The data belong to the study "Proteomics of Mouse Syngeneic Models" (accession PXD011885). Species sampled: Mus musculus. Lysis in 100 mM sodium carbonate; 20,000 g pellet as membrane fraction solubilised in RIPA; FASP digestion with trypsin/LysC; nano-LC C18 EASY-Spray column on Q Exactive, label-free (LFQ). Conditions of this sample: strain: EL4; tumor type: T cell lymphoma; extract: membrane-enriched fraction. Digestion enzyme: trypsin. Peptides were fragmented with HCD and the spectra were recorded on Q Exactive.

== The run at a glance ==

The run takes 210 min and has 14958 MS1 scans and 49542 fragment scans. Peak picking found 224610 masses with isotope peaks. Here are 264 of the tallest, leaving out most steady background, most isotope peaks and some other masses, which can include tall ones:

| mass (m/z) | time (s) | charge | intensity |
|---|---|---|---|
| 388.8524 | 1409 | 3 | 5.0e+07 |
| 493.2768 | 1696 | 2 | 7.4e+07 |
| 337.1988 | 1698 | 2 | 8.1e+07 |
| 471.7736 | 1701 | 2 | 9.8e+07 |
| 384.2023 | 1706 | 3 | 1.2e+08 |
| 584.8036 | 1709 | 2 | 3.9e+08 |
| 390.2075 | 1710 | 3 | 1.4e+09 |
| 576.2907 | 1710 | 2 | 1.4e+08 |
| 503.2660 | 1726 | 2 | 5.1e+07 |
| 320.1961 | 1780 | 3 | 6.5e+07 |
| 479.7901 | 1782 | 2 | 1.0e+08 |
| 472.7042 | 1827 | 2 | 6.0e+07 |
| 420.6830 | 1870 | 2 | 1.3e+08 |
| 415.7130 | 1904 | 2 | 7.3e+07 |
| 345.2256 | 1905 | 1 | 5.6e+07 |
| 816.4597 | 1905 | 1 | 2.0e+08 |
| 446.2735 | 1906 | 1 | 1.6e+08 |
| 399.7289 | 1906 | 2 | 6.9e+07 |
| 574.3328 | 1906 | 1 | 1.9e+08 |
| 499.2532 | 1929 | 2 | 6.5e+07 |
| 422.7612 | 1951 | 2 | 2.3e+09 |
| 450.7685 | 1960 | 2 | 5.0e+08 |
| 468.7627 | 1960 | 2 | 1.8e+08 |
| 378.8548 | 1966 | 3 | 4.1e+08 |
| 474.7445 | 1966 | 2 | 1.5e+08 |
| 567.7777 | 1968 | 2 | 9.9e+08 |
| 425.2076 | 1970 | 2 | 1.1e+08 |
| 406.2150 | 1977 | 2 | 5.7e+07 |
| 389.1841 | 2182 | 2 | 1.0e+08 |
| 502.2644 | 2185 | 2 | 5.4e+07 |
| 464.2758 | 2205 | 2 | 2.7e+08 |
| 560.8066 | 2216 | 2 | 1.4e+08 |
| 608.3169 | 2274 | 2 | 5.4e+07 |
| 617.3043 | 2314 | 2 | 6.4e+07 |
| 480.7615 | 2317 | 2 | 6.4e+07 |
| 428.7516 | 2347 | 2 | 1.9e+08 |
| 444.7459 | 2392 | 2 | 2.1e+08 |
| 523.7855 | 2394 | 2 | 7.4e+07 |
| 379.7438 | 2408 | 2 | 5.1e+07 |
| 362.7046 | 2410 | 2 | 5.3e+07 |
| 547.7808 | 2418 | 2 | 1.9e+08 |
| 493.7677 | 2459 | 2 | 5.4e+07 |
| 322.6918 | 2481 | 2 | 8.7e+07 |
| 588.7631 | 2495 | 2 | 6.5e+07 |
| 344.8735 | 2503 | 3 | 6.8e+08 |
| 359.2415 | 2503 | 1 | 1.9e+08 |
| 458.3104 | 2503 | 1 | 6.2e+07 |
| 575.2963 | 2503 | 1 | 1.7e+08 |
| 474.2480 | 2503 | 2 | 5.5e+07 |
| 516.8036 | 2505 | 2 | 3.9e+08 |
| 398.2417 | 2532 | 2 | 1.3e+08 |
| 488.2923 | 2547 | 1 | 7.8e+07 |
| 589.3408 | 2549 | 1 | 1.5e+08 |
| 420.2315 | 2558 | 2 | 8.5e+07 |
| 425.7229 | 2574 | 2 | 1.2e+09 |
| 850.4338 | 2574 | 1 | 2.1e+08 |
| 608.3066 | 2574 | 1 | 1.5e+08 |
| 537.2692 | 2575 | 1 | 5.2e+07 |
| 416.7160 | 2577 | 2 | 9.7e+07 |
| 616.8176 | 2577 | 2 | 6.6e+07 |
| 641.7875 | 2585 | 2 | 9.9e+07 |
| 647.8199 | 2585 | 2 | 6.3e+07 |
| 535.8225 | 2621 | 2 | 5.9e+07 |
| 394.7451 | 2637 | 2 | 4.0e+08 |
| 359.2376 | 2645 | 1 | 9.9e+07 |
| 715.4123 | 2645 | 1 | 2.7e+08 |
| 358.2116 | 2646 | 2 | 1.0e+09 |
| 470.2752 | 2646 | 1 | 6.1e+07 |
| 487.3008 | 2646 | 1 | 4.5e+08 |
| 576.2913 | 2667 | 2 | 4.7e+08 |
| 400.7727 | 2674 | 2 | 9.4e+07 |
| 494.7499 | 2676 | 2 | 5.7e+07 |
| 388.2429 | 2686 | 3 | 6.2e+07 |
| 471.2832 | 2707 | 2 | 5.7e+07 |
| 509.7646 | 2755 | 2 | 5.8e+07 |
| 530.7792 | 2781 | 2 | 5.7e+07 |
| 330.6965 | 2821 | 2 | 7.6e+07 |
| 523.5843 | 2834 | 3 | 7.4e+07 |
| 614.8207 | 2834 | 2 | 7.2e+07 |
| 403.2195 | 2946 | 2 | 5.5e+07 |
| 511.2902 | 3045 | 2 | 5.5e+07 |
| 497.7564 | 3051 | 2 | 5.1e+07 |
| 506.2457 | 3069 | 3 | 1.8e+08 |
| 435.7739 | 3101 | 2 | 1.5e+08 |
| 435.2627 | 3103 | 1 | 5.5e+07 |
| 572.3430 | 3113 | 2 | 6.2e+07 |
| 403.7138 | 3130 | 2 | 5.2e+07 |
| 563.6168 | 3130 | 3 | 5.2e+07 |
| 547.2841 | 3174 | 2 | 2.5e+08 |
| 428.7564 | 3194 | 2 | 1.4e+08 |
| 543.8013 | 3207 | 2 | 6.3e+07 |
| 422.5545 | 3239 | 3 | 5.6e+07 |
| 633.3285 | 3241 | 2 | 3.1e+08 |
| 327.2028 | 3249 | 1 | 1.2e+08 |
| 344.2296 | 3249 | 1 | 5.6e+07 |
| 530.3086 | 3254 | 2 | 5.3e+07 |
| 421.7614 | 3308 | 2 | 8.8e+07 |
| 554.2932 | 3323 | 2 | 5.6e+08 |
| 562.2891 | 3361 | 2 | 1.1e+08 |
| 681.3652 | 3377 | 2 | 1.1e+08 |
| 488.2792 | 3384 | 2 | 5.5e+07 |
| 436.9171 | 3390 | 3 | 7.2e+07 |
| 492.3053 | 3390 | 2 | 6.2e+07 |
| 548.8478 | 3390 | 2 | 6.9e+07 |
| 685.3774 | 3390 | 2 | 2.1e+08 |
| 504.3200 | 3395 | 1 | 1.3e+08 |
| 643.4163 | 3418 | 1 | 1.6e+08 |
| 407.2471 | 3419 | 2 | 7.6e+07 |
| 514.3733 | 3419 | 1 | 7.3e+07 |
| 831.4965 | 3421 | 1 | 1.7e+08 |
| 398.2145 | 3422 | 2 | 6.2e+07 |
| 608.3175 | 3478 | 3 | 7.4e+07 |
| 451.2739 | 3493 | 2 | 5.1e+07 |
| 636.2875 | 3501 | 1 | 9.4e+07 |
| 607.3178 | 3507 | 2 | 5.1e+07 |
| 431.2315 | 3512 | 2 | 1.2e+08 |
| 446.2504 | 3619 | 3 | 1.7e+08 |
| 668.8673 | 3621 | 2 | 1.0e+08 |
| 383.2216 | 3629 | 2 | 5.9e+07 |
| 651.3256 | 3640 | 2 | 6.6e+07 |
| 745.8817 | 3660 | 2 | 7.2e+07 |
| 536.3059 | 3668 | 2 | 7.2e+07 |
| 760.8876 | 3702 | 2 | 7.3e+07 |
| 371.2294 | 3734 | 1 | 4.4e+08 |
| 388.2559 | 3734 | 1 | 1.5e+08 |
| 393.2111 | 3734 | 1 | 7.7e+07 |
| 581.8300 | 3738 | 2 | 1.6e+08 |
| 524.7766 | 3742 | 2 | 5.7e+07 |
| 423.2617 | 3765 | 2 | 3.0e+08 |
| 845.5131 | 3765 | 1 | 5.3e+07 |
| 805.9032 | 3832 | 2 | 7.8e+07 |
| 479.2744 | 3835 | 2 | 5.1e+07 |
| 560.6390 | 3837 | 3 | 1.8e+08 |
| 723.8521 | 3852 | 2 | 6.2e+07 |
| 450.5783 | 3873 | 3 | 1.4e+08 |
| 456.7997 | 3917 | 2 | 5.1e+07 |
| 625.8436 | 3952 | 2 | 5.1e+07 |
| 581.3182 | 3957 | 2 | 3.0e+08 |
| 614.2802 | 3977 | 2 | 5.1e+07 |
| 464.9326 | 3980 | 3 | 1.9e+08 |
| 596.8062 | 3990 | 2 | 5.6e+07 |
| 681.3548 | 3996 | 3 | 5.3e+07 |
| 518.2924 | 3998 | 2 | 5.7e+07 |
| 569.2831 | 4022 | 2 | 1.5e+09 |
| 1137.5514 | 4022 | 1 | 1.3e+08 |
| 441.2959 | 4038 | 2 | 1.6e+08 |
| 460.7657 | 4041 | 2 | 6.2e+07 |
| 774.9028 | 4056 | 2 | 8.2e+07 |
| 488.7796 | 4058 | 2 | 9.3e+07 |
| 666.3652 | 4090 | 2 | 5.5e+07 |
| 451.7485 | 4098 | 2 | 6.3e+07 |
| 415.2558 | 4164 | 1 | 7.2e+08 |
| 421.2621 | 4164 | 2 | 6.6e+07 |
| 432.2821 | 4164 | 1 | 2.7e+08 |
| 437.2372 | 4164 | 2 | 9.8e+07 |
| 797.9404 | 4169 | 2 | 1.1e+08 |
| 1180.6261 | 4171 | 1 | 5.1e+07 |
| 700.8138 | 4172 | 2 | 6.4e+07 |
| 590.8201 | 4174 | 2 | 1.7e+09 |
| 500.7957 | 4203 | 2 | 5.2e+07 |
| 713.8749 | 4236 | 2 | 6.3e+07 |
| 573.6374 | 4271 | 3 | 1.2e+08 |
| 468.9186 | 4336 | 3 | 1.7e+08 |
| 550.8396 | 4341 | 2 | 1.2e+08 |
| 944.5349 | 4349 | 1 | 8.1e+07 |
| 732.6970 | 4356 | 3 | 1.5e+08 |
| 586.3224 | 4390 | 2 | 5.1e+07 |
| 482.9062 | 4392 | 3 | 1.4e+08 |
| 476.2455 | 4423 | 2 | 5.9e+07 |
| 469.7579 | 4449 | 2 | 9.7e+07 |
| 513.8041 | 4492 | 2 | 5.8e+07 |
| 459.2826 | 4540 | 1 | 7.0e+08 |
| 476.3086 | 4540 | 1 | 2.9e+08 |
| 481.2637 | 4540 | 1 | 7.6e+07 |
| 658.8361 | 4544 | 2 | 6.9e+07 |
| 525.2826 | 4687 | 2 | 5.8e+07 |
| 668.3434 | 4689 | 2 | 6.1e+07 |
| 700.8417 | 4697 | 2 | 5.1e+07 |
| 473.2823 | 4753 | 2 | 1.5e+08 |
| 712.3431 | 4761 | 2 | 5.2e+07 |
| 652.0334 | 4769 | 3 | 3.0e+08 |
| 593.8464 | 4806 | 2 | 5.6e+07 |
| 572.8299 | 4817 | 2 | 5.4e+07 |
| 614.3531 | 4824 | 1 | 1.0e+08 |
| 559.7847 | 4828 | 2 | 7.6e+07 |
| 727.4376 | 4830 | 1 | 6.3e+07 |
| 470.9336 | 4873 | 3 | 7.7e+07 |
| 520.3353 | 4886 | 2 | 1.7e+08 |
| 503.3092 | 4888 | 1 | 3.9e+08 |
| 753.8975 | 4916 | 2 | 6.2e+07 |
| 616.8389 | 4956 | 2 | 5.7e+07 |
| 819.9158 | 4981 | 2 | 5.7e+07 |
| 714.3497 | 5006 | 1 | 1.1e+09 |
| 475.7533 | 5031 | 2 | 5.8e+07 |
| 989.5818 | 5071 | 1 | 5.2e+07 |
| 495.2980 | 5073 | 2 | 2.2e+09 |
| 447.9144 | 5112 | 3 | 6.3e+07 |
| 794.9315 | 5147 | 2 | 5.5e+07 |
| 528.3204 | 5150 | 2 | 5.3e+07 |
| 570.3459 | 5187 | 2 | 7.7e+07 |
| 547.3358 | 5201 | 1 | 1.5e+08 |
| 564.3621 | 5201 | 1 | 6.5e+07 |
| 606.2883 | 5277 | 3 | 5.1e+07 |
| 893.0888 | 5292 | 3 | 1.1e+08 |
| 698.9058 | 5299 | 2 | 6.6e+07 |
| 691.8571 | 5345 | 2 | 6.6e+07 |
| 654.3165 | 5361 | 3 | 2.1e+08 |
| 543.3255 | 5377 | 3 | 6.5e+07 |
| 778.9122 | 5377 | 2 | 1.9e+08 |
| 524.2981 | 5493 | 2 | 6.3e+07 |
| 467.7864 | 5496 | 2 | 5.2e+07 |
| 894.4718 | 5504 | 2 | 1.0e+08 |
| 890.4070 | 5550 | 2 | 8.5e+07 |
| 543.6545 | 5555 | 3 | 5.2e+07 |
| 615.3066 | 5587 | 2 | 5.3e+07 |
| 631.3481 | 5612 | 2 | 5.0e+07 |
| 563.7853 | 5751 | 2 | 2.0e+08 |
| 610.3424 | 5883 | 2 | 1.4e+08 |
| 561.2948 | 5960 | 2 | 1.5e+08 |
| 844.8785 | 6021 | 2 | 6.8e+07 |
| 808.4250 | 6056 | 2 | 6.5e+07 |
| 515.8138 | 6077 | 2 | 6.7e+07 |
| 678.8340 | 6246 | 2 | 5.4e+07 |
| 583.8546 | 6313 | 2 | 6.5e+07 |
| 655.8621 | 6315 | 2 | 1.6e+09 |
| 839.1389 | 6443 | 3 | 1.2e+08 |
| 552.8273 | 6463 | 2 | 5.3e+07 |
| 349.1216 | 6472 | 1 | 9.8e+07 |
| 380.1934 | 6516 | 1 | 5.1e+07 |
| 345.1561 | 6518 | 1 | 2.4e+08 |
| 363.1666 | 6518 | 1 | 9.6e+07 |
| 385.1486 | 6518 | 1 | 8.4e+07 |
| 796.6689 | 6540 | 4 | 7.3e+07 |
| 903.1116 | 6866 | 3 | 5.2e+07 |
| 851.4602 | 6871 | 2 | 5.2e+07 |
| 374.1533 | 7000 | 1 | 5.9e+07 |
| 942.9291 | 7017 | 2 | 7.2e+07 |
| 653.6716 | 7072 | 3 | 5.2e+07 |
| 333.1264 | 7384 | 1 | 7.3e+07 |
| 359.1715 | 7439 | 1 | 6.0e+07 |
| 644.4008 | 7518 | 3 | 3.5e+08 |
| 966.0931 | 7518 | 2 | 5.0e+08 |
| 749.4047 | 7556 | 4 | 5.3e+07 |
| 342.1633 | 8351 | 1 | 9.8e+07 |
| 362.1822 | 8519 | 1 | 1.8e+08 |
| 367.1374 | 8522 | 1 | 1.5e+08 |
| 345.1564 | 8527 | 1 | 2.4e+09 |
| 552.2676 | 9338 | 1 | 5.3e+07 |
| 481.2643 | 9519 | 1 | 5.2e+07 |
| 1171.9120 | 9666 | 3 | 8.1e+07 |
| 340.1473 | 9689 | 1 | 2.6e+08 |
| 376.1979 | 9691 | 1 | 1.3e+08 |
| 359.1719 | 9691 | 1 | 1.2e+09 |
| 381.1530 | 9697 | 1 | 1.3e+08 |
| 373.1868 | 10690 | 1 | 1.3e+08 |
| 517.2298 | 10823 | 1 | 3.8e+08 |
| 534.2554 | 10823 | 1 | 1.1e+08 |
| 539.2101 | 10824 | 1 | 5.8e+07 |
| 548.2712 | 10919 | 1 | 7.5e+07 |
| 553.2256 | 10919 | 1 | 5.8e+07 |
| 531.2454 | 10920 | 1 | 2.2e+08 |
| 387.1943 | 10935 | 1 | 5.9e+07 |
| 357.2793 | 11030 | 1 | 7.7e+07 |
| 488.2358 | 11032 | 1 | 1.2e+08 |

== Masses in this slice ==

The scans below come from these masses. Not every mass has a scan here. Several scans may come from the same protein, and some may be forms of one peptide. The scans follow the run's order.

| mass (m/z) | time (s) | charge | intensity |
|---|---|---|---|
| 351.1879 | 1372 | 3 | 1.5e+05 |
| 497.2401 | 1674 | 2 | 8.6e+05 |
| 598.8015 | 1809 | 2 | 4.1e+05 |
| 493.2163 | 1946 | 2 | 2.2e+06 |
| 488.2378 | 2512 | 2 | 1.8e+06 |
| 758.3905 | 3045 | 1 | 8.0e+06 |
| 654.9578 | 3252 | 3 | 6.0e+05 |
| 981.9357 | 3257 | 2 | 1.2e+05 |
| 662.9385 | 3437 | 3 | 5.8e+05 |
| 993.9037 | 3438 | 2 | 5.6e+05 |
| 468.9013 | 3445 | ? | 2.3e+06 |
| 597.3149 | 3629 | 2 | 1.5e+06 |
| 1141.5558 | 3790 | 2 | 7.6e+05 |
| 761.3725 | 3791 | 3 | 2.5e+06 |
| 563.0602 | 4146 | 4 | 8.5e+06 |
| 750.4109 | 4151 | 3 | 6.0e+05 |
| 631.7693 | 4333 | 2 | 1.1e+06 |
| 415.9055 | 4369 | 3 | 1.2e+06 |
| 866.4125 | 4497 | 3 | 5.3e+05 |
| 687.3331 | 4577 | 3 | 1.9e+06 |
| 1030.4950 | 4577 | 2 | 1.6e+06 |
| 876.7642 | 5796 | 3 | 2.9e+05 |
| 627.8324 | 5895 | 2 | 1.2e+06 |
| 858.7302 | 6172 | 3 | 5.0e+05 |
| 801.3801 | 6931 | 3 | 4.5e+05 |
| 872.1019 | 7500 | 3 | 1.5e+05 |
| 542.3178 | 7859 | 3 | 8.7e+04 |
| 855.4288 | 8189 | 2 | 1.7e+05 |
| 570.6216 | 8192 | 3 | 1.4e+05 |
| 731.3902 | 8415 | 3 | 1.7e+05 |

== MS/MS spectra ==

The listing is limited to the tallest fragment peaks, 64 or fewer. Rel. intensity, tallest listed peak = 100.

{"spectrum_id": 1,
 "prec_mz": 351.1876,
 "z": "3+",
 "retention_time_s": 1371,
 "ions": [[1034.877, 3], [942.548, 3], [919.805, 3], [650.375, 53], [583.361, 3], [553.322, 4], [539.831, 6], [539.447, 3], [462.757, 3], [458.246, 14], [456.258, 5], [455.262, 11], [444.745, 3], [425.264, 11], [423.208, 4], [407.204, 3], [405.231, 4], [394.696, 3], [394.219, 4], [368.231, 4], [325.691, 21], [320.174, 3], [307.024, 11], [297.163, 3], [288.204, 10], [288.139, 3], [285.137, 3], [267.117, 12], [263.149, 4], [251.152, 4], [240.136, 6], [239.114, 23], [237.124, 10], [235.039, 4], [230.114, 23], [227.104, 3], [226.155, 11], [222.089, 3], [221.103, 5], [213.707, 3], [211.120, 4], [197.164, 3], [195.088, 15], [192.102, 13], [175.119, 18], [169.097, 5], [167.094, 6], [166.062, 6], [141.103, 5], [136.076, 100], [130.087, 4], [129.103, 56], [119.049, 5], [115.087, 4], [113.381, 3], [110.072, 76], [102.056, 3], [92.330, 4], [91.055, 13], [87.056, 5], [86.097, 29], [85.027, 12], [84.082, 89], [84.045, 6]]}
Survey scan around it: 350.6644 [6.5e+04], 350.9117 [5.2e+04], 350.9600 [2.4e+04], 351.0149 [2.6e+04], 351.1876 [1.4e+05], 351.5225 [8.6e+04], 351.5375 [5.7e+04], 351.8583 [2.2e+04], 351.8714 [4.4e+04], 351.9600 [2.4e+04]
Fragment matches: 175.119 y1 +R; 288.204 y2 +I; 425.264 y3 +H; 553.322 y4 +Q; 650.375 y5 +P; 325.691 y5++; 394.219 y6++ +H; 263.149 y6+++; 444.745 y7++ +T; 237.124 a2; 211.120 int(TH-CO); 221.103 int(TH-H2O); 239.114 int(TH); 251.152 int(HI); 84.045 immonium Q-NH3; 86.097 immonium L/I; 110.072 immonium H; 136.076 immonium Y
First choice: YTHPQHIR
Probability: 0.99
Protein: Malonyl-CoA-acyl carrier protein transacylase, mitochondrial (Mcat, Q8R3F5)

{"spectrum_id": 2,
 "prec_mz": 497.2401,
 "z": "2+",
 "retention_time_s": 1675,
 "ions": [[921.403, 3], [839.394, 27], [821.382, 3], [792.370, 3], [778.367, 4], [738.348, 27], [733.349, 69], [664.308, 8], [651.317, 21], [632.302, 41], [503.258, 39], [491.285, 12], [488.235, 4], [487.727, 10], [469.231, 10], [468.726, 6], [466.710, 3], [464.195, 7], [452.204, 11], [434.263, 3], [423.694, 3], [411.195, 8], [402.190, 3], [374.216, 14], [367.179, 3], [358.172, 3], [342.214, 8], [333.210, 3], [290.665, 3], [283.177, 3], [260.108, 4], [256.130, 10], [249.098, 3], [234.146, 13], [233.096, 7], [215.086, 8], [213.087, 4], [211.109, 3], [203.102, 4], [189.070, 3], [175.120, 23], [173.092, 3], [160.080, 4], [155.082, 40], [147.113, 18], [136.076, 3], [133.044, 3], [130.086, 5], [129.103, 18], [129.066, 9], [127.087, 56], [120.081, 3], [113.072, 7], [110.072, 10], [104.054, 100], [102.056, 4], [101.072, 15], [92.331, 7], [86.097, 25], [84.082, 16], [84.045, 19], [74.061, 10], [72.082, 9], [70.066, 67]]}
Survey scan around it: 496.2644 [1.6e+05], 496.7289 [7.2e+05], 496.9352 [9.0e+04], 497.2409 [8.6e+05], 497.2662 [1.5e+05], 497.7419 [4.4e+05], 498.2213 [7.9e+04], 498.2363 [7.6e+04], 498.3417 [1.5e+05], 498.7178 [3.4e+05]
Fragment matches: 147.113 y1 +K; 234.146 y2 +S; 434.263 y4 +SL; 491.285 y5 +G; 651.317 y6 +C(+57.02); 738.348 y7 +S; 839.394 y8 +T; 468.726 y9++ +P; 155.082 b2 +GP; 256.130 b3 +T; 129.103 y1-H2O; 130.086 y1-NH3; 821.382 y8-H2O; 411.195 y8-H2O++; 127.087 a2; 488.235 parent-H2O++; 70.066 immonium P; 74.061 immonium T; 84.082 immonium K-NH3; 86.097 immonium L/I; 133.044 immonium C(cam)
First choice: GPTSC(+57.02)GSLSK
Probability: 0.99
Protein: Rho guanine nucleotide exchange factor 6 (Arhgef6, Q8K4I3)

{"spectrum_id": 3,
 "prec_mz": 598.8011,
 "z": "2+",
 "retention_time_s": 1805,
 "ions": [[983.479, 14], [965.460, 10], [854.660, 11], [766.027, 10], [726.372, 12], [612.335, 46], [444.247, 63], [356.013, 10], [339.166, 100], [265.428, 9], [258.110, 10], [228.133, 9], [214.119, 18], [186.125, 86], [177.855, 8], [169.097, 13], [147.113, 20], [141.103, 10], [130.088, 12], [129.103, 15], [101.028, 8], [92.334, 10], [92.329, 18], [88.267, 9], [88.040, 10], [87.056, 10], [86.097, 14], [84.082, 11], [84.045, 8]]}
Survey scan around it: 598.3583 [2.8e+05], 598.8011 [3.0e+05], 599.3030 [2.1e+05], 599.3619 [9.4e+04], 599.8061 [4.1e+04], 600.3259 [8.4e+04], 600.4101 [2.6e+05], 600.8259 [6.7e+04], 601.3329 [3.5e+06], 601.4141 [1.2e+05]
Fragment matches: 147.113 y1 +K; 444.247 y4 +PAE; 612.335 y6 +PA; 726.372 y7 +N; 983.479 y9 +QE; 214.119 b2 +NV; 129.103 y1-H2O; 130.088 y1-NH3; 965.460 y9-H2O; 87.056 a1; 186.125 a2; 141.103 int(PA-CO); 169.097 int(PA); 228.133 int(VQ); 258.110 int(QE); 84.045 immonium E-H2O; 84.082 immonium K-NH3
First choice: NVQENPAPAEK
Probability: 0.99
Protein: Zinc phosphodiesterase ELAC protein 2 (Elac2, Q80Y81)

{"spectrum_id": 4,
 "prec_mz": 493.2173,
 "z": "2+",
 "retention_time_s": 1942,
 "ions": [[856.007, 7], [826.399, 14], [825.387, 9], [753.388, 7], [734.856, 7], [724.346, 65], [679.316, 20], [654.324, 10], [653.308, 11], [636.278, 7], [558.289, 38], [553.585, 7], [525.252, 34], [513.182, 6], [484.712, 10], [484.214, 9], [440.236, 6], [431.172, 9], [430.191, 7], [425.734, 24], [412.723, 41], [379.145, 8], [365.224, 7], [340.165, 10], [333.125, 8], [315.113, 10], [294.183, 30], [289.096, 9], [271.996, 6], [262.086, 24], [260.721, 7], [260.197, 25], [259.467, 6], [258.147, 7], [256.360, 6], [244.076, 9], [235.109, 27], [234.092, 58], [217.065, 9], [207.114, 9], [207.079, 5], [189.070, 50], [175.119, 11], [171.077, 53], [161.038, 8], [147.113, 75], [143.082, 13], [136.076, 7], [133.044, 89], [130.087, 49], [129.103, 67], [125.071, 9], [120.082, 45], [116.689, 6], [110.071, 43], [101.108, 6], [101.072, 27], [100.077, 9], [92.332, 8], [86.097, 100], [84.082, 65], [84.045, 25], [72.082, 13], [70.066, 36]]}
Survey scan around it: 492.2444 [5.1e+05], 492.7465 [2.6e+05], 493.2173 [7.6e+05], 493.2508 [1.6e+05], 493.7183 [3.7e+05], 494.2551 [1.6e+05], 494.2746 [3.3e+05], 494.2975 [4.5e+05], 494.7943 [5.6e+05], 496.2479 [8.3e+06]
Fragment matches: 147.113 y1 +K; 294.183 y2 +F; 365.224 y3 +A; 525.252 y4 +C(+57.02); 653.308 y5 +Q; 724.346 y6 +A; 825.387 y7 +T; 262.086 b2 +C(+57.02)T; 333.125 b3 +A; 129.103 y1-H2O; 130.087 y1-NH3; 636.278 y5-NH3; 244.076 b2-H2O; 315.113 b3-H2O; 133.044 a1; 234.092 a2; 484.214 parent-H2O++; 379.145 int(C(+57.02)AF); 431.172 int(AQC(+57.02)A); 84.045 immonium Q-NH3; 84.082 immonium K-NH3; 101.072 immonium Q; 101.108 immonium K; 120.082 immonium F; 484.712 parent-H2O++ isotope
First choice: C(+57.02)TAQC(+57.02)AFK
Probability: 0.99
Protein: Disintegrin and metalloproteinase domain-containing protein 10 (Adam10, O35598)

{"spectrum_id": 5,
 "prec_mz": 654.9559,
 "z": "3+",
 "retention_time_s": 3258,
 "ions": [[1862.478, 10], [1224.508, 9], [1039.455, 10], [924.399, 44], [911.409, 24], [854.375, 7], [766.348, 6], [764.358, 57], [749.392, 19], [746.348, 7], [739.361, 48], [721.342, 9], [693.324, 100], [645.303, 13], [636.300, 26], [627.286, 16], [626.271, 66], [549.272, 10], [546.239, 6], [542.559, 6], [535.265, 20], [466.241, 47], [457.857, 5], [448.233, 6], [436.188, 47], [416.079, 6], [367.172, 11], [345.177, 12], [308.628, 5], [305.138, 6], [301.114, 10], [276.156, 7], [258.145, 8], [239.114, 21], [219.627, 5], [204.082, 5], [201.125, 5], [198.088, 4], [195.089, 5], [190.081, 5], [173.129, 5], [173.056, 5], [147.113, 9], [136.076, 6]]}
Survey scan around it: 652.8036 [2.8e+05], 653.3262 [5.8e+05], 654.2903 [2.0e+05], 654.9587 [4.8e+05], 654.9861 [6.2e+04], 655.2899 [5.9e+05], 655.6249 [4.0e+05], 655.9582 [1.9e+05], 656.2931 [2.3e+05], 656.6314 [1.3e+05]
Fragment matches: 147.113 y1 +K; 276.156 y2 +E; 436.188 y3 +C(+57.02); 549.272 y4 +I; 636.300 y5 +S; 693.324 y6 +G; 764.358 y7 +A; 924.399 y8 +C(+57.02); 1224.508 y11 +N(+0.98)GQ; 239.114 b2 +HT; 367.172 b3 +Q; 466.241 b4 +V; 626.271 b5 +C(+57.02); 739.361 b6 +I; 854.375 b7 +N(+0.98); 911.409 b8 +G; 1039.455 b9 +Q; 258.145 y2-H2O; 746.348 y7-H2O; 546.239 y10-H2O++; 448.233 b4-H2O; 721.342 b6-H2O; 173.056 int(N(+0.98)G); 173.129 int(SI-CO); 201.125 int(SI); 301.114 int(N(+0.98)GQ)
First choice: HTQVC(+57.02)IN(+0.98)GQC(+57.02)AGSIC(+57.02)EK
Probability: 0.98
Protein: Disintegrin and metalloproteinase domain-containing protein 10 (Adam10, O35598)

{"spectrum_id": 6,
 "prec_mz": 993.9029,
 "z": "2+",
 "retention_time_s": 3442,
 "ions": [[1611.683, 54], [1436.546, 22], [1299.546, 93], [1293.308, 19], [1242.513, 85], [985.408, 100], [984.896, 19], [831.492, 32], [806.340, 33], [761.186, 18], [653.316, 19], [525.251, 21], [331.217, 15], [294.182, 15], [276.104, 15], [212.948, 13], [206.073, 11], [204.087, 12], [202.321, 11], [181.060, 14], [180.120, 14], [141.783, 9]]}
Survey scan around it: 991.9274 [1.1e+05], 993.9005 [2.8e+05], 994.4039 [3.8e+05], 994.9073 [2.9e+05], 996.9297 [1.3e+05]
Compared with scan 4, the neutral mass is about 1001.37 Da heavier. Recurring here: that scan's y2, y4 and y5.
Fragment matches: 294.182 y2 +FK; 525.251 y4 +C(+57.02)A; 653.316 y5 +Q; 985.408 y8 +C(+57.02)TA; 1242.513 y10 +PC(+57.02); 1299.546 y11 +G; 1611.683 y14 +PSQ; 806.340 y14++; 984.896 parent-H2O++
First choice: QC(+57.02)SPSQGPC(+57.02)C(+57.02)TAQC(+57.02)AFK
Probability: 0.90
Protein: Disintegrin and metalloproteinase domain-containing protein 10 (Adam10, O35598)

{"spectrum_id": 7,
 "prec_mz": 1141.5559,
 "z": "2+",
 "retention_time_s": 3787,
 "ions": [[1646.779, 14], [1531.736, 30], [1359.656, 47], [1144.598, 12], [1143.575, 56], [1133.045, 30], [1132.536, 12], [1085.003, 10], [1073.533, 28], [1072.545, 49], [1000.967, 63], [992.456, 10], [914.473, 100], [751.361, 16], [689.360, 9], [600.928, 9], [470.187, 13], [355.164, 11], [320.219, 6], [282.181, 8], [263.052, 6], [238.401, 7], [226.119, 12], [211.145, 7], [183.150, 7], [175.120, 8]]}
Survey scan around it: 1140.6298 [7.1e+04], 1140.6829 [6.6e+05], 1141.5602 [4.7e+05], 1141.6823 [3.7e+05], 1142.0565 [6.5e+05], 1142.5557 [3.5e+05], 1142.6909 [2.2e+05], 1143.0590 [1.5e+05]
Fragment matches: 175.120 y1 +R; 689.360 y6; 914.473 y8 +PQ; 1072.545 y10 +GT; 1143.575 y11 +A; 1359.656 y13 +SE; 1531.736 y15 +TA; 1646.779 y16 +D; 1000.967 y19++ +PQE; 1085.003 y21++ +PA; 211.145 b2 +LP; 282.181 b3 +A; 751.361 b7; 183.150 a2; 1132.536 parent-H2O++; 1133.045 parent-NH3++; 226.119 int(PQ); 355.164 int(PQE); 470.187 int(PQED)
First choice: LPAPQEDTASEAGTPQGEVQTR
Probability: 0.99
Protein: RNA-binding protein Raly (Raly, Q64012)

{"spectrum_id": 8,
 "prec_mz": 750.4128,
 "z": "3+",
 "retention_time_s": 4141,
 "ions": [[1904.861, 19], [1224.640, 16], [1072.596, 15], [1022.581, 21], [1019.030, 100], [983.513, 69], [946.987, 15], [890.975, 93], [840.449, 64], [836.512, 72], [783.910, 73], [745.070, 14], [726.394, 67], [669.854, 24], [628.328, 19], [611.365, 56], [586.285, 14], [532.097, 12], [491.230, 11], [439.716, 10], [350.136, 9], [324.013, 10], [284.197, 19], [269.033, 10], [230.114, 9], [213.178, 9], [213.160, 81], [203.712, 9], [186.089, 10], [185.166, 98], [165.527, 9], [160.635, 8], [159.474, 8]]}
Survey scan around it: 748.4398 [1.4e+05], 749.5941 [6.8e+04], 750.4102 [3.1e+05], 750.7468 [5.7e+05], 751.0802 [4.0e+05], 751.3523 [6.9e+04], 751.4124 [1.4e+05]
Fragment matches: 611.365 y5; 836.512 y7 +PK; 1022.581 y9 +GE; 1224.640 y11 +MA; 669.854 y12++ +N; 726.394 y13++ +I; 783.910 y14++ +D; 840.449 y15++ +L; 890.975 y16++ +T; 983.513 y18++ +GQ; 1019.030 y19++ +A; 213.160 b2 +VL; 284.197 b3 +A; 185.166 a2; 186.089 int(GQ); 230.114 int(QT)
First choice: VLAGQTLDINMAGEPKPNRPK
Probability: 0.99
Protein: RNA-binding protein Raly (Raly, Q64012)

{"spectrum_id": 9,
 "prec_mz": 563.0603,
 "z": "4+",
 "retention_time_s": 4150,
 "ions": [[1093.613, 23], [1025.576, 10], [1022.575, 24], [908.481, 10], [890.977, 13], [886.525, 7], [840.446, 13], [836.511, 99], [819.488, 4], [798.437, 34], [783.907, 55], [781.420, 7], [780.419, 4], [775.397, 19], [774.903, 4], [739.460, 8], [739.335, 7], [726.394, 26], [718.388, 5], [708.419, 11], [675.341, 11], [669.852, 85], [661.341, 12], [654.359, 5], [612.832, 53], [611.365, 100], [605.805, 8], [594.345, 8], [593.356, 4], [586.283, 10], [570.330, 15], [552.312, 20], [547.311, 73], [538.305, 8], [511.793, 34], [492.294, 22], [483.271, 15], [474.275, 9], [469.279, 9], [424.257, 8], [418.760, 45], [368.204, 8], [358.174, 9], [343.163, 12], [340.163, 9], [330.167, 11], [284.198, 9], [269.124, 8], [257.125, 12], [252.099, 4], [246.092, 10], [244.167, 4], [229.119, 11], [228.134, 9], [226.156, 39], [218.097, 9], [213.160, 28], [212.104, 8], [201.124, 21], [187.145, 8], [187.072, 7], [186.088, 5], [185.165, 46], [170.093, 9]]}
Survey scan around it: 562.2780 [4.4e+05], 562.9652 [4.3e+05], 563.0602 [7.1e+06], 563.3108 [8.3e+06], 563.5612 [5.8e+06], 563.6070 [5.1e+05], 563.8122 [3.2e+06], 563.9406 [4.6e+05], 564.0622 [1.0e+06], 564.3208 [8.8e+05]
Same neutral mass as scan 8, in a different charge state and at about the same time. Recurring here: that scan's y5, y7, y9, y12++, y13++, y14++, y15++ and y16++.
Fragment matches: 244.167 y2 +PK; 611.365 y5 +PNR; 739.460 y6 +K; 836.511 y7 +P; 418.760 y7++; 1022.575 y9 +GE; 511.793 y9++; 1093.613 y10 +A; 547.311 y10++; 612.832 y11++ +M; 669.852 y12++ +N; 726.394 y13++ +I; 783.907 y14++ +D; 840.446 y15++ +L; 890.977 y16++ +T; 213.160 b2 +VL; 284.198 b3 +A; 469.279 b5 +GQ; 570.330 b6 +T; 798.437 b8 +LD; 1025.576 b10 +IN; 226.156 y2-H2O; 819.488 y7-NH3; 474.275 y8-H2O++; 538.305 y10-H2O++; 661.341 y12-NH3++; 774.903 y14-H2O++; 775.397 y14-NH3++; 552.312 b6-H2O; 780.419 b8-H2O; 781.420 b8-NH3; 185.165 a2; 186.088 int(GQ); 187.072 int(GE); 201.124 int(LD-CO); 212.104 int(PN); 218.097 int(NM-CO); 228.134 int(IN); 229.119 int(LD); 246.092 int(NM); 257.125 int(AGQ); 330.167 int(TLD); 343.163 int(DIN); 358.174 int(AGQT); 368.204 int(PNR); 593.356 int(PKPNR)
First choice: VLAGQTLDINMAGEPKPNRPK
Probability: 0.99
Protein: RNA-binding protein Raly (Raly, Q64012)

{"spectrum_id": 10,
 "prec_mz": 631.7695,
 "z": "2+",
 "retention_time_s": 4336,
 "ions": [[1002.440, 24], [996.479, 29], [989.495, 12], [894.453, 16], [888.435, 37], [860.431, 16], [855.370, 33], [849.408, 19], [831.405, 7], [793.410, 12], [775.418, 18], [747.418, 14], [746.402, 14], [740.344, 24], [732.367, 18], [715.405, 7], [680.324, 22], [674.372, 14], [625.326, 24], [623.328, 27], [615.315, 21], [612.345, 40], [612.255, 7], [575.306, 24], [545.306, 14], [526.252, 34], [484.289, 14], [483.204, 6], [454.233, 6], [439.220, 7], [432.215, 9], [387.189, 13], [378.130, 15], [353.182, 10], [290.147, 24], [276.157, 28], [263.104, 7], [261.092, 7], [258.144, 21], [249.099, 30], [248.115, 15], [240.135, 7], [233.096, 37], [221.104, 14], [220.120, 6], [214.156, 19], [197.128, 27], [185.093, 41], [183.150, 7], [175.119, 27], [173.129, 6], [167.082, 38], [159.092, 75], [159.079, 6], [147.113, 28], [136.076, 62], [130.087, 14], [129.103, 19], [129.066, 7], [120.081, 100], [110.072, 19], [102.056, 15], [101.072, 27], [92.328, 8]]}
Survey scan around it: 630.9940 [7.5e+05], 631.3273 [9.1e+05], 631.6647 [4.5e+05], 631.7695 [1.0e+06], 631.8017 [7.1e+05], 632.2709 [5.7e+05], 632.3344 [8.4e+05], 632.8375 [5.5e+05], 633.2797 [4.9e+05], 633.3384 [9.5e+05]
Fragment matches: 147.113 y1 +K; 276.157 y2 +E; 439.220 y3 +Y; 526.252 y4 +S; 625.326 y5 +V; 740.344 y6 +D; 855.370 y7 +D; 1002.440 y8 +F; 261.092 b2 +EM; 129.103 y1-H2O; 130.087 y1-NH3; 258.144 y2-H2O; 102.056 a1; 233.096 a2; 378.130 int(FDD); 120.081 immonium F; 136.076 immonium Y
First choice: EMFDDVSYEK
Probability: 0.99
Protein: Endoplasmic reticulum aminopeptidase 1 (Erap1, Q9EQH2)

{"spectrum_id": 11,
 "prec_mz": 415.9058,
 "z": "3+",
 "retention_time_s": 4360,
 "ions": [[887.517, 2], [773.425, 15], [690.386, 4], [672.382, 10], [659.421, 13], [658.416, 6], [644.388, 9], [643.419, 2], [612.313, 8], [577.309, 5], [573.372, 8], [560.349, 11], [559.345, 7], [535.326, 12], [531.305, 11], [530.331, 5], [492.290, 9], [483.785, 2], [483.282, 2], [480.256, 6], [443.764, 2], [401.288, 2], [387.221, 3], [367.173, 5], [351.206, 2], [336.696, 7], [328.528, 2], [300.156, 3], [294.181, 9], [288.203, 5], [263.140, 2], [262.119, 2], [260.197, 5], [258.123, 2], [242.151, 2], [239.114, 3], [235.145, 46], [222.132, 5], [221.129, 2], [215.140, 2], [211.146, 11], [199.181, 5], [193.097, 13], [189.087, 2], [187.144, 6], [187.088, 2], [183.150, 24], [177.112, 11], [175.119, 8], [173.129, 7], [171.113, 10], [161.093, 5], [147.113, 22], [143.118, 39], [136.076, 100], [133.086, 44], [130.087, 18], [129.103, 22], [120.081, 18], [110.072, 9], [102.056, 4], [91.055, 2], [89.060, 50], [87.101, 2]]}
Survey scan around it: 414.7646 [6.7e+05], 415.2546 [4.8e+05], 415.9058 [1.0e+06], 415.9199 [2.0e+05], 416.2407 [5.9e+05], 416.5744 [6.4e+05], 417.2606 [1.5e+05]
Fragment matches: 147.113 y1 +K; 294.181 y2 +F; 535.326 y5 +GAL; 672.382 y6 +H; 336.696 y6++; 773.425 y7 +T; 387.221 y7++; 443.764 y8++ +L; 492.290 y9++ +P; 328.528 y9+++; 263.140 b2 +VY; 129.103 y1-H2O; 130.087 y1-NH3; 483.282 y9-H2O++; 235.145 a2; 183.150 int(PL-CO); 187.144 int(LT-CO); 211.146 int(PL); 215.140 int(LT); 239.114 int(TH); 242.151 int(GAL); 367.173 int(THGA); 577.309 int(PLTHGA); 110.072 immonium H; 120.081 immonium F; 136.076 immonium Y; 483.785 y9-H2O++ isotope
First choice: VYPLTHGALFK
Probability: 0.99
Protein: CKLF-like MARVEL transmembrane domain-containing protein 7 (Cmtm7, Q9ESD6)

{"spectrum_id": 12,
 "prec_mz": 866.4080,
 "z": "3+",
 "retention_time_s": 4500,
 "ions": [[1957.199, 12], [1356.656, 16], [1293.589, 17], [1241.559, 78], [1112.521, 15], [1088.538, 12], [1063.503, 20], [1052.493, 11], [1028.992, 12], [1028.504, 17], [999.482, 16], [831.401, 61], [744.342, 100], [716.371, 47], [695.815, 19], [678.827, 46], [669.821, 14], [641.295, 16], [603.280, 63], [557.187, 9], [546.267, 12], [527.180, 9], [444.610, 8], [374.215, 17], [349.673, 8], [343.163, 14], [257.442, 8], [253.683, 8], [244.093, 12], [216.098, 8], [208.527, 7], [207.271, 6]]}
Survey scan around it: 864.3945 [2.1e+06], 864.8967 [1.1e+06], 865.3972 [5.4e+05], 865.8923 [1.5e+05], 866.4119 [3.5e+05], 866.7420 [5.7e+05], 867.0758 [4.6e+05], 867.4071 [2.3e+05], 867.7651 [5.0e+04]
Fragment matches: nothing assigned
First choice: unknown

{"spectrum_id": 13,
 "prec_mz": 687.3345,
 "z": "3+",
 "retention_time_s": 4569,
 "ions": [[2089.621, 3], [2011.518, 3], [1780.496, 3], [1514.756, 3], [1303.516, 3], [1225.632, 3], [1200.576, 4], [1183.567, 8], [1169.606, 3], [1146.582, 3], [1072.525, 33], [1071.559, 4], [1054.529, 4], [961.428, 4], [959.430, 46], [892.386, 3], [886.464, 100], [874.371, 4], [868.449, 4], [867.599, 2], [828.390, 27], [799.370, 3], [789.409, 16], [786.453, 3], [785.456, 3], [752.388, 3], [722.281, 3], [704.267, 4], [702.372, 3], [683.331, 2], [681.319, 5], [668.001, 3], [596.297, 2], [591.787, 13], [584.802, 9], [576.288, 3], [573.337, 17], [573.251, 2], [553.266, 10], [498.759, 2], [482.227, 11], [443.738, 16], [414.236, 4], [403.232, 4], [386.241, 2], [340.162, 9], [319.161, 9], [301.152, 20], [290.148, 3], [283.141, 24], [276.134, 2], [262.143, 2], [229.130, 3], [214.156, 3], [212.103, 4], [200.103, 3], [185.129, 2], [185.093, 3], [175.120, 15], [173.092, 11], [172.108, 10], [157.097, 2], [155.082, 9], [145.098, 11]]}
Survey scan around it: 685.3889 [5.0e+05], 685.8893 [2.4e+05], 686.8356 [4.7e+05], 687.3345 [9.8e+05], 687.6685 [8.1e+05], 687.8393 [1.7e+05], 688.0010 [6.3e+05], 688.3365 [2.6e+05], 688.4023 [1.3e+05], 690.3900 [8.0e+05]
Fragment matches: 175.120 y1 +R; 290.148 y2 +D; 403.232 y3 +L; 573.337 y5 +GL; 702.372 y6 +E; 789.409 y7 +S; 886.464 y8 +P; 443.738 y8++; 1071.559 y10 +GQ; 584.802 y11++ +P; 1225.632 y12 +G; 722.281 b8; 892.386 b10 +LG; 868.449 y8-H2O; 498.759 y9-H2O++; 1054.529 y10-NH3; 576.288 y11-NH3++; 185.093 b2-H2O; 704.267 b8-H2O; 874.371 b10-H2O; 681.319 parent-H2O+++; 155.082 int(GP); 185.129 int(AL); 212.103 int(GPG); 283.141 int(PGQ); 340.162 int(GPGQ)
First choice: TTC(+57.02)SSGGALGPGQPSEGLLDR
Probability: 0.99
Protein: CKLF-like MARVEL transmembrane domain-containing protein 7 (Cmtm7, Q9ESD6)

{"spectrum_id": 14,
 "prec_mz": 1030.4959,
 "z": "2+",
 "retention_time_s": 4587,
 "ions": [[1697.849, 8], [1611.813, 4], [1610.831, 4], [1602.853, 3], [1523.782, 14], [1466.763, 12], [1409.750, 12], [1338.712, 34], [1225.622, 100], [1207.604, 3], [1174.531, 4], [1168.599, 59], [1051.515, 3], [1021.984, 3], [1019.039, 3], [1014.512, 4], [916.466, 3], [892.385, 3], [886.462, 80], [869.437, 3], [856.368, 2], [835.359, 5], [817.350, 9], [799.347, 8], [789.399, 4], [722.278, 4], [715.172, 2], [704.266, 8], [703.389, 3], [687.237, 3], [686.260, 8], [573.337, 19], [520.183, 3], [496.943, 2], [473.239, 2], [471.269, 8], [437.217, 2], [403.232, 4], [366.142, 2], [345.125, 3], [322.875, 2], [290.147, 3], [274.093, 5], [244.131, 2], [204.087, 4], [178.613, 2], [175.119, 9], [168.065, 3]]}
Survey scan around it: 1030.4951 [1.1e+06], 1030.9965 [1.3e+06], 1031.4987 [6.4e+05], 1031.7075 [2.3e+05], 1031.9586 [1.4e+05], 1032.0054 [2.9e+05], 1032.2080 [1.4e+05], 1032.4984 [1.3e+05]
Same neutral mass as scan 13, in a different charge state and at about the same time. The peaks in common include scan 13's b8, b10, y1, y2, y3, y5, y8 and y12.
Fragment matches: 175.119 y1 +R; 290.147 y2 +D; 403.232 y3 +L; 573.337 y5 +GL; 886.462 y8 +PSE; 1168.599 y11 +PGQ; 1225.622 y12 +G; 1338.712 y13 +L; 1409.750 y14 +A; 1466.763 y15 +G; 1523.782 y16 +G; 1610.831 y17 +S; 1697.849 y18 +S; 722.278 b8; 835.359 b9 +L; 892.385 b10 +G; 1174.531 b13 +PGQ; 869.437 y8-NH3; 1207.604 y12-H2O; 345.125 b3-H2O; 704.266 b8-H2O; 817.350 b9-H2O; 1021.984 parent-NH3++
First choice: TTC(+57.02)SSGGALGPGQPSEGLLDR
Probability: 0.99
Protein: CKLF-like MARVEL transmembrane domain-containing protein 7 (Cmtm7, Q9ESD6)

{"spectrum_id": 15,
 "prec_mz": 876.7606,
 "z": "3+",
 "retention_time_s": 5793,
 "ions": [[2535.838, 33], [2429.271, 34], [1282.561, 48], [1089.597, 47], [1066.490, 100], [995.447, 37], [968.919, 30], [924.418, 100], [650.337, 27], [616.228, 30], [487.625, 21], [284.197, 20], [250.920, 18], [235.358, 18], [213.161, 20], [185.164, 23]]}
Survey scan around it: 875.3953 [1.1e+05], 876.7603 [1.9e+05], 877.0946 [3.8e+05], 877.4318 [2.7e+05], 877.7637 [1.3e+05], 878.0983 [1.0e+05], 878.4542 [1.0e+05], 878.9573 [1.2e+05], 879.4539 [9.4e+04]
Fragment matches: 650.337 y6; 924.418 y8 +NC(+57.02); 995.447 y9 +A; 1066.490 y10 +A; 1282.561 y12 +SE; 213.161 b2 +VL; 1089.597 b10; 968.919 y18-H2O++; 185.164 a2
First choice: VLQPVHVGC(+57.02)VWASEAANC(+57.02)TSSDLK
Probability: 0.90
Protein: Chromatin assembly factor 1 subunit A (Chaf1a, Q9QWF0)

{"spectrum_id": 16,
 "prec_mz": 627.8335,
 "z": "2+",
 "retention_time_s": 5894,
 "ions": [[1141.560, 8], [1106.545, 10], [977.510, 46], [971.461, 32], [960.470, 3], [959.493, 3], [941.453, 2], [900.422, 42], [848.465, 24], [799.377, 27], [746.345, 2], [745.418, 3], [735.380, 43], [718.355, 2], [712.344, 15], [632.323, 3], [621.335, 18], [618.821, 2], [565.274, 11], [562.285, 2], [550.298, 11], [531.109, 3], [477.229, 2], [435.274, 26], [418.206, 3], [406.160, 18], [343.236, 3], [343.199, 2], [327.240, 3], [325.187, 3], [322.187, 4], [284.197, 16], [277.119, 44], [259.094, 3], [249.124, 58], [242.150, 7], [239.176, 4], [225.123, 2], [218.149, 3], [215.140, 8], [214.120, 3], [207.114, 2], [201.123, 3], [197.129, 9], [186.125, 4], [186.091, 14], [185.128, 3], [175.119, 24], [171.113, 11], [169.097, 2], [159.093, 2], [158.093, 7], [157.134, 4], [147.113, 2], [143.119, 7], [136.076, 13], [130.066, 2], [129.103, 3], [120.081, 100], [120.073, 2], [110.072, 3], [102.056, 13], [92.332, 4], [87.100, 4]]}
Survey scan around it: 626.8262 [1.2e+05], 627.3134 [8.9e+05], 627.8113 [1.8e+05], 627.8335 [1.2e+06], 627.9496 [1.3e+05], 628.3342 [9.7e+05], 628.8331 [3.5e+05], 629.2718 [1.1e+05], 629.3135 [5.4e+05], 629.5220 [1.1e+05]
Fragment matches: 147.113 y1 +K; 621.335 y5; 215.140 b2 +TL; 343.199 b4 +AG; 977.510 b9; 129.103 y1-H2O; 197.129 b2-H2O; 325.187 b4-H2O; 959.493 b9-H2O; 618.821 parent-H2O++; 136.076 immonium Y
First choice: TLAGQYSKQMK
Probability: 0.40
Protein: Disintegrin and metalloproteinase domain-containing protein 23 (Adam23, Q9R1V7), if the peptide is right
Apparently also in the isolation window: FEELNADLFR (2+), giving 175.119 y1; 277.119 b2; 322.187 y2; 406.160 b3; 435.274 y3; 550.298 y4; 735.380 y6; 848.465 y7; 1106.545 y9

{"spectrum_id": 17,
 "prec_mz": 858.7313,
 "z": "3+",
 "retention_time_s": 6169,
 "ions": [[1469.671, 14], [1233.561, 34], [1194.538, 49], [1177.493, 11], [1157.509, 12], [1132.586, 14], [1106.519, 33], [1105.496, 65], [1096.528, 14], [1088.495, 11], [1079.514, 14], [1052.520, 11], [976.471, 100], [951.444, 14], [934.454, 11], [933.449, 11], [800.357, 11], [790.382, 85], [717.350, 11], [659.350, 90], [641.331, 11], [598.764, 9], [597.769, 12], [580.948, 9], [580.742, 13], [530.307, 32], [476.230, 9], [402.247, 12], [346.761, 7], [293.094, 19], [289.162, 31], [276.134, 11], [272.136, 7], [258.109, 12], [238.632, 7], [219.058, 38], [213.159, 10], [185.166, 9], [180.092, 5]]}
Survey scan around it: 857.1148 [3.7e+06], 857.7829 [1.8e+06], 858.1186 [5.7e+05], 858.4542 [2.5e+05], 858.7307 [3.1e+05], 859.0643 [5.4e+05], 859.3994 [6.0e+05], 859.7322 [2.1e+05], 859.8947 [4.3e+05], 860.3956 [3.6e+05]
Fragment matches: 289.162 y2 +NR; 402.247 y3 +L; 530.307 y4 +Q; 659.350 y5 +E; 790.382 y6 +M; 976.471 y7 +W; 1105.496 y8 +E; 1233.561 y9 +Q; 213.159 b2 +IV; 951.444 b8; 476.230 b8++; 1079.514 b9 +Q; 1194.538 b10 +D; 597.769 b10++; 1469.671 b12 +FQ; 272.136 y2-NH3; 641.331 y5-H2O; 1088.495 y8-NH3; 933.449 b8-H2O; 1177.493 b10-NH3; 185.166 a2; 258.109 int(QE); 276.134 int(FQ); 934.454 b8-H2O isotope
First choice: IVVHC(+57.02)NNNQDFQEWMEQLNR
Probability: 0.99
Protein: Rho guanine nucleotide exchange factor 6 (Arhgef6, Q8K4I3)

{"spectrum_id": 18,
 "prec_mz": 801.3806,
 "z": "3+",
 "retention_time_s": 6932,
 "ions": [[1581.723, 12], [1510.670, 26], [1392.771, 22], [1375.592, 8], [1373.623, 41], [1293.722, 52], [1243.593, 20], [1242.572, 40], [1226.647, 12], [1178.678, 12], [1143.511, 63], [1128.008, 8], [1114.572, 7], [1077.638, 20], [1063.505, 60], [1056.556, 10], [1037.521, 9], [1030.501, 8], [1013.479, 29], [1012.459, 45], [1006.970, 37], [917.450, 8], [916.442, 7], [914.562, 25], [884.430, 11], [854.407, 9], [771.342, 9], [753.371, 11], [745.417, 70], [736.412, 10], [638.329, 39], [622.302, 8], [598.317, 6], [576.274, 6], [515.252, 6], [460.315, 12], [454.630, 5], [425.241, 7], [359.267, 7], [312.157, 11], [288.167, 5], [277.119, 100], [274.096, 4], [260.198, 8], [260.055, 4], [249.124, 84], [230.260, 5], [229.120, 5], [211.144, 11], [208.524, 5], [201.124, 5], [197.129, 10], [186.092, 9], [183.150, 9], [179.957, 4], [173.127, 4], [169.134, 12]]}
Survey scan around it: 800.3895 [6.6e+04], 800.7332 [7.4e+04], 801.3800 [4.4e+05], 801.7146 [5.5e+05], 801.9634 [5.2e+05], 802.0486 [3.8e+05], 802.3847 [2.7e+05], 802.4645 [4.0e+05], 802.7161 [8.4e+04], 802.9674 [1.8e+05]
Fragment matches: 638.329 y5; 854.407 y7 +TD; 1012.459 y9 +GT; 1143.511 y10 +M; 1242.572 y11 +V; 1373.623 y12 +M; 1510.670 y13 +H; 1581.723 y14 +A; 1006.970 y19++; 1063.505 y20++ +L; 1128.008 y21++ +E; 277.119 b2 +FE; 515.252 b10++; 249.124 a2; 173.127 int(SI-CO); 201.124 int(SI)
First choice: FELGSSSIAHMVMGTTDQFSTR
Probability: 0.99
Protein: Endoplasmic reticulum aminopeptidase 1 (Erap1, Q9EQH2)
Apparently also in the isolation window: IPVDTYNNILTVLK (2+), giving 211.144 b2; 260.198 y2; 359.267 y3; 425.241 b4; 460.315 y4; 914.562 y8; 1077.638 y9; 1178.678 y10; 1392.771 y12

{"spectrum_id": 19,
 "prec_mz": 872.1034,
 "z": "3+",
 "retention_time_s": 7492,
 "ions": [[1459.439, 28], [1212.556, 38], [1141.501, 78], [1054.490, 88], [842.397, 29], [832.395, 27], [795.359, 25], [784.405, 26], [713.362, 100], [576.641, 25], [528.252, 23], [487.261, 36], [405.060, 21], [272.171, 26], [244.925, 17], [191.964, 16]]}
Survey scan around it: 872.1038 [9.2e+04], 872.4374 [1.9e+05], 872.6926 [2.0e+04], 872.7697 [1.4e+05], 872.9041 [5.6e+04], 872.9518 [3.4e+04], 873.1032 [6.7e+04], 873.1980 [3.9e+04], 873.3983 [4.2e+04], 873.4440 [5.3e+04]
Fragment matches: 487.261 y5; 713.362 y7 +PE; 842.397 y8 +E; 1054.490 y10 +PD; 1141.501 y11 +S; 1212.556 y12 +A
First choice: LLQQFTAC(+57.02)LLDVASPDEPEPGASR
Probability: 0.90
Protein: Chromatin assembly factor 1 subunit A (Chaf1a, Q9QWF0)

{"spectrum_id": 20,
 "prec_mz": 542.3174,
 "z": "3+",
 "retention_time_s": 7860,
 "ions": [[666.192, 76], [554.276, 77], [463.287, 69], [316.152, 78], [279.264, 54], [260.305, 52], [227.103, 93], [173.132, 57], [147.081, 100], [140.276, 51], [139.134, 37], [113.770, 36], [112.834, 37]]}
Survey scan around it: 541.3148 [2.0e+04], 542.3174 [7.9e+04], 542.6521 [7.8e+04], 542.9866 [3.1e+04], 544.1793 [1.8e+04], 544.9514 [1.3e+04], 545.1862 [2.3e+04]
Fragment matches: 316.152 b3 +TDV
First choice: TDVLILPEAVQWIK
Probability: 0.60
Protein: Endoplasmic reticulum aminopeptidase 1 (Erap1, Q9EQH2), if the peptide is right

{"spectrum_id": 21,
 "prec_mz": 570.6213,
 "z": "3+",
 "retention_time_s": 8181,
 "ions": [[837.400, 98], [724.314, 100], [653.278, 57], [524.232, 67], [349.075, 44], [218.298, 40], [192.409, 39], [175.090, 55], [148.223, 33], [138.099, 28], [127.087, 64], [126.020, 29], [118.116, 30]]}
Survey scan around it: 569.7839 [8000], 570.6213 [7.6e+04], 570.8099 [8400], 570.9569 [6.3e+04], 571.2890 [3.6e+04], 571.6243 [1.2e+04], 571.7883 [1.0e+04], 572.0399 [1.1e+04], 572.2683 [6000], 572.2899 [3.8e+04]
Fragment matches: 524.232 y4; 653.278 y5 +E; 724.314 y6 +A; 837.400 y7 +I; 175.090 a2
First choice: AMGTLLNTAIAEMMSR
Probability: 0.90
Protein: Centromere/kinetochore protein zw10 homolog (Zw10, O54692)

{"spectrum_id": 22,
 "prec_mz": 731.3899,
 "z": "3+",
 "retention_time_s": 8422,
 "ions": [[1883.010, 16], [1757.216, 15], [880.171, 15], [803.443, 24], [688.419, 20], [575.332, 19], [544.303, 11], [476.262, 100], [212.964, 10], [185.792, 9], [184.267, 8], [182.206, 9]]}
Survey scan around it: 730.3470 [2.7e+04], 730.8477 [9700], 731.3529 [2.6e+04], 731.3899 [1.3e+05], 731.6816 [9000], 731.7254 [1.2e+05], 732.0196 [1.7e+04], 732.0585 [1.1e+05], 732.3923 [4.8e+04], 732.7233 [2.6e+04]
Fragment matches: 476.262 y4; 575.332 y5 +V; 688.419 y6 +L; 803.443 y7 +D
First choice: LAPILC(+57.02)DGTTTFVDLVPGFR
Probability: 0.60
Protein: Centromere/kinetochore protein zw10 homolog (Zw10, O54692), if the peptide is right

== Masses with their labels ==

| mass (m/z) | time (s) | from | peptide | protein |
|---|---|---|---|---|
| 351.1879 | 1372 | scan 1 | YTHPQHIR | Mcat |
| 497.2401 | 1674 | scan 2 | GPTSC(+57.02)GSLSK | Arhgef6 |
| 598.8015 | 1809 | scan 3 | NVQENPAPAEK | Elac2 |
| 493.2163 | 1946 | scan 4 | C(+57.02)TAQC(+57.02)AFK | Adam10 |
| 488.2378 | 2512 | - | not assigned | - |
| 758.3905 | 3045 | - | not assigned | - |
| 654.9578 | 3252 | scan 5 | HTQVC(+57.02)IN(+0.98)GQC(+57.02)AGSIC(+57.02)EK | Adam10 |
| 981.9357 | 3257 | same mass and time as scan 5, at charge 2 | HTQVC(+57.02)IN(+0.98)GQC(+57.02)AGSIC(+57.02)EK | Adam10 |
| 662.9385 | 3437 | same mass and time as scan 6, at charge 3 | QC(+57.02)SPSQGPC(+57.02)C(+57.02)TAQC(+57.02)AFK | Adam10 |
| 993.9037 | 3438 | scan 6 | QC(+57.02)SPSQGPC(+57.02)C(+57.02)TAQC(+57.02)AFK | Adam10 |
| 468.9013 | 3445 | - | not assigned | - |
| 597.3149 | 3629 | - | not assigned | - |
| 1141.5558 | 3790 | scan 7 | LPAPQEDTASEAGTPQGEVQTR | Raly |
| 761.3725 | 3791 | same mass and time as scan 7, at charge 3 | LPAPQEDTASEAGTPQGEVQTR | Raly |
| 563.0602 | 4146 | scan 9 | VLAGQTLDINMAGEPKPNRPK | Raly |
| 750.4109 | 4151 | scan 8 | VLAGQTLDINMAGEPKPNRPK | Raly |
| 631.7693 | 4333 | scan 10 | EMFDDVSYEK | Erap1 |
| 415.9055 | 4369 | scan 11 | VYPLTHGALFK | Cmtm7 |
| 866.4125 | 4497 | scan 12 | not assigned | - |
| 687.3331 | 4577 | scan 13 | TTC(+57.02)SSGGALGPGQPSEGLLDR | Cmtm7 |
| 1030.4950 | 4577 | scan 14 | TTC(+57.02)SSGGALGPGQPSEGLLDR | Cmtm7 |
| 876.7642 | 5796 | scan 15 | VLQPVHVGC(+57.02)VWASEAANC(+57.02)TSSDLK | Chaf1a |
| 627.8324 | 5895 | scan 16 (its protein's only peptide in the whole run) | TLAGQYSKQMK (only a guess) | Adam23, if the peptide is right (rests on one peptide) |
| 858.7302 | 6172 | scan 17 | IVVHC(+57.02)NNNQDFQEWMEQLNR | Arhgef6 |
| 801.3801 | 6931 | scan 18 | FELGSSSIAHMVMGTTDQFSTR | Erap1 |
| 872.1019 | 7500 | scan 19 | LLQQFTAC(+57.02)LLDVASPDEPEPGASR | Chaf1a |
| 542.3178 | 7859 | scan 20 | TDVLILPEAVQWIK (uncertain) | Erap1, if the peptide is right |
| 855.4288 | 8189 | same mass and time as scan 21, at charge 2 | AMGTLLNTAIAEMMSR | Zw10 |
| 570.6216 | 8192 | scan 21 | AMGTLLNTAIAEMMSR | Zw10 |
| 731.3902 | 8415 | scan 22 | LAPILC(+57.02)DGTTTFVDLVPGFR (uncertain) | Zw10, if the peptide is right |

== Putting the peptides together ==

- Scans 2 and 17: 2 peptides of Rho guanine nucleotide exchange factor 6 (Arhgef6, Q8K4I3). These scans cover residues 525-544 and 548-557 of its 771 residues.
- Scans 4, 5 and 6: 3 peptides of Disintegrin and metalloproteinase domain-containing protein 10 (Adam10, O35598). These scans cover residues 503-519 and 559-575 of its 749 residues.
- Scans 7, 8 and 9: 2 peptides of RNA-binding protein Raly (Raly, Q64012). These scans cover residues 79-99 and 261-282 of its 312 residues.
- Scans 10 and 18: 2 peptides of Endoplasmic reticulum aminopeptidase 1 (Erap1, Q9EQH2). These scans cover residues 420-429 and 853-874 of its 930 residues. Scan 20 may belong here too.
- Scans 11, 13 and 14: 2 peptides of CKLF-like MARVEL transmembrane domain-containing protein 7 (Cmtm7, Q9ESD6). These scans cover residues 10-41 of its 167 residues.
- Scans 15 and 19: 2 peptides of Chromatin assembly factor 1 subunit A (Chaf1a, Q9QWF0). These scans cover residues 659-706 of its 911 residues.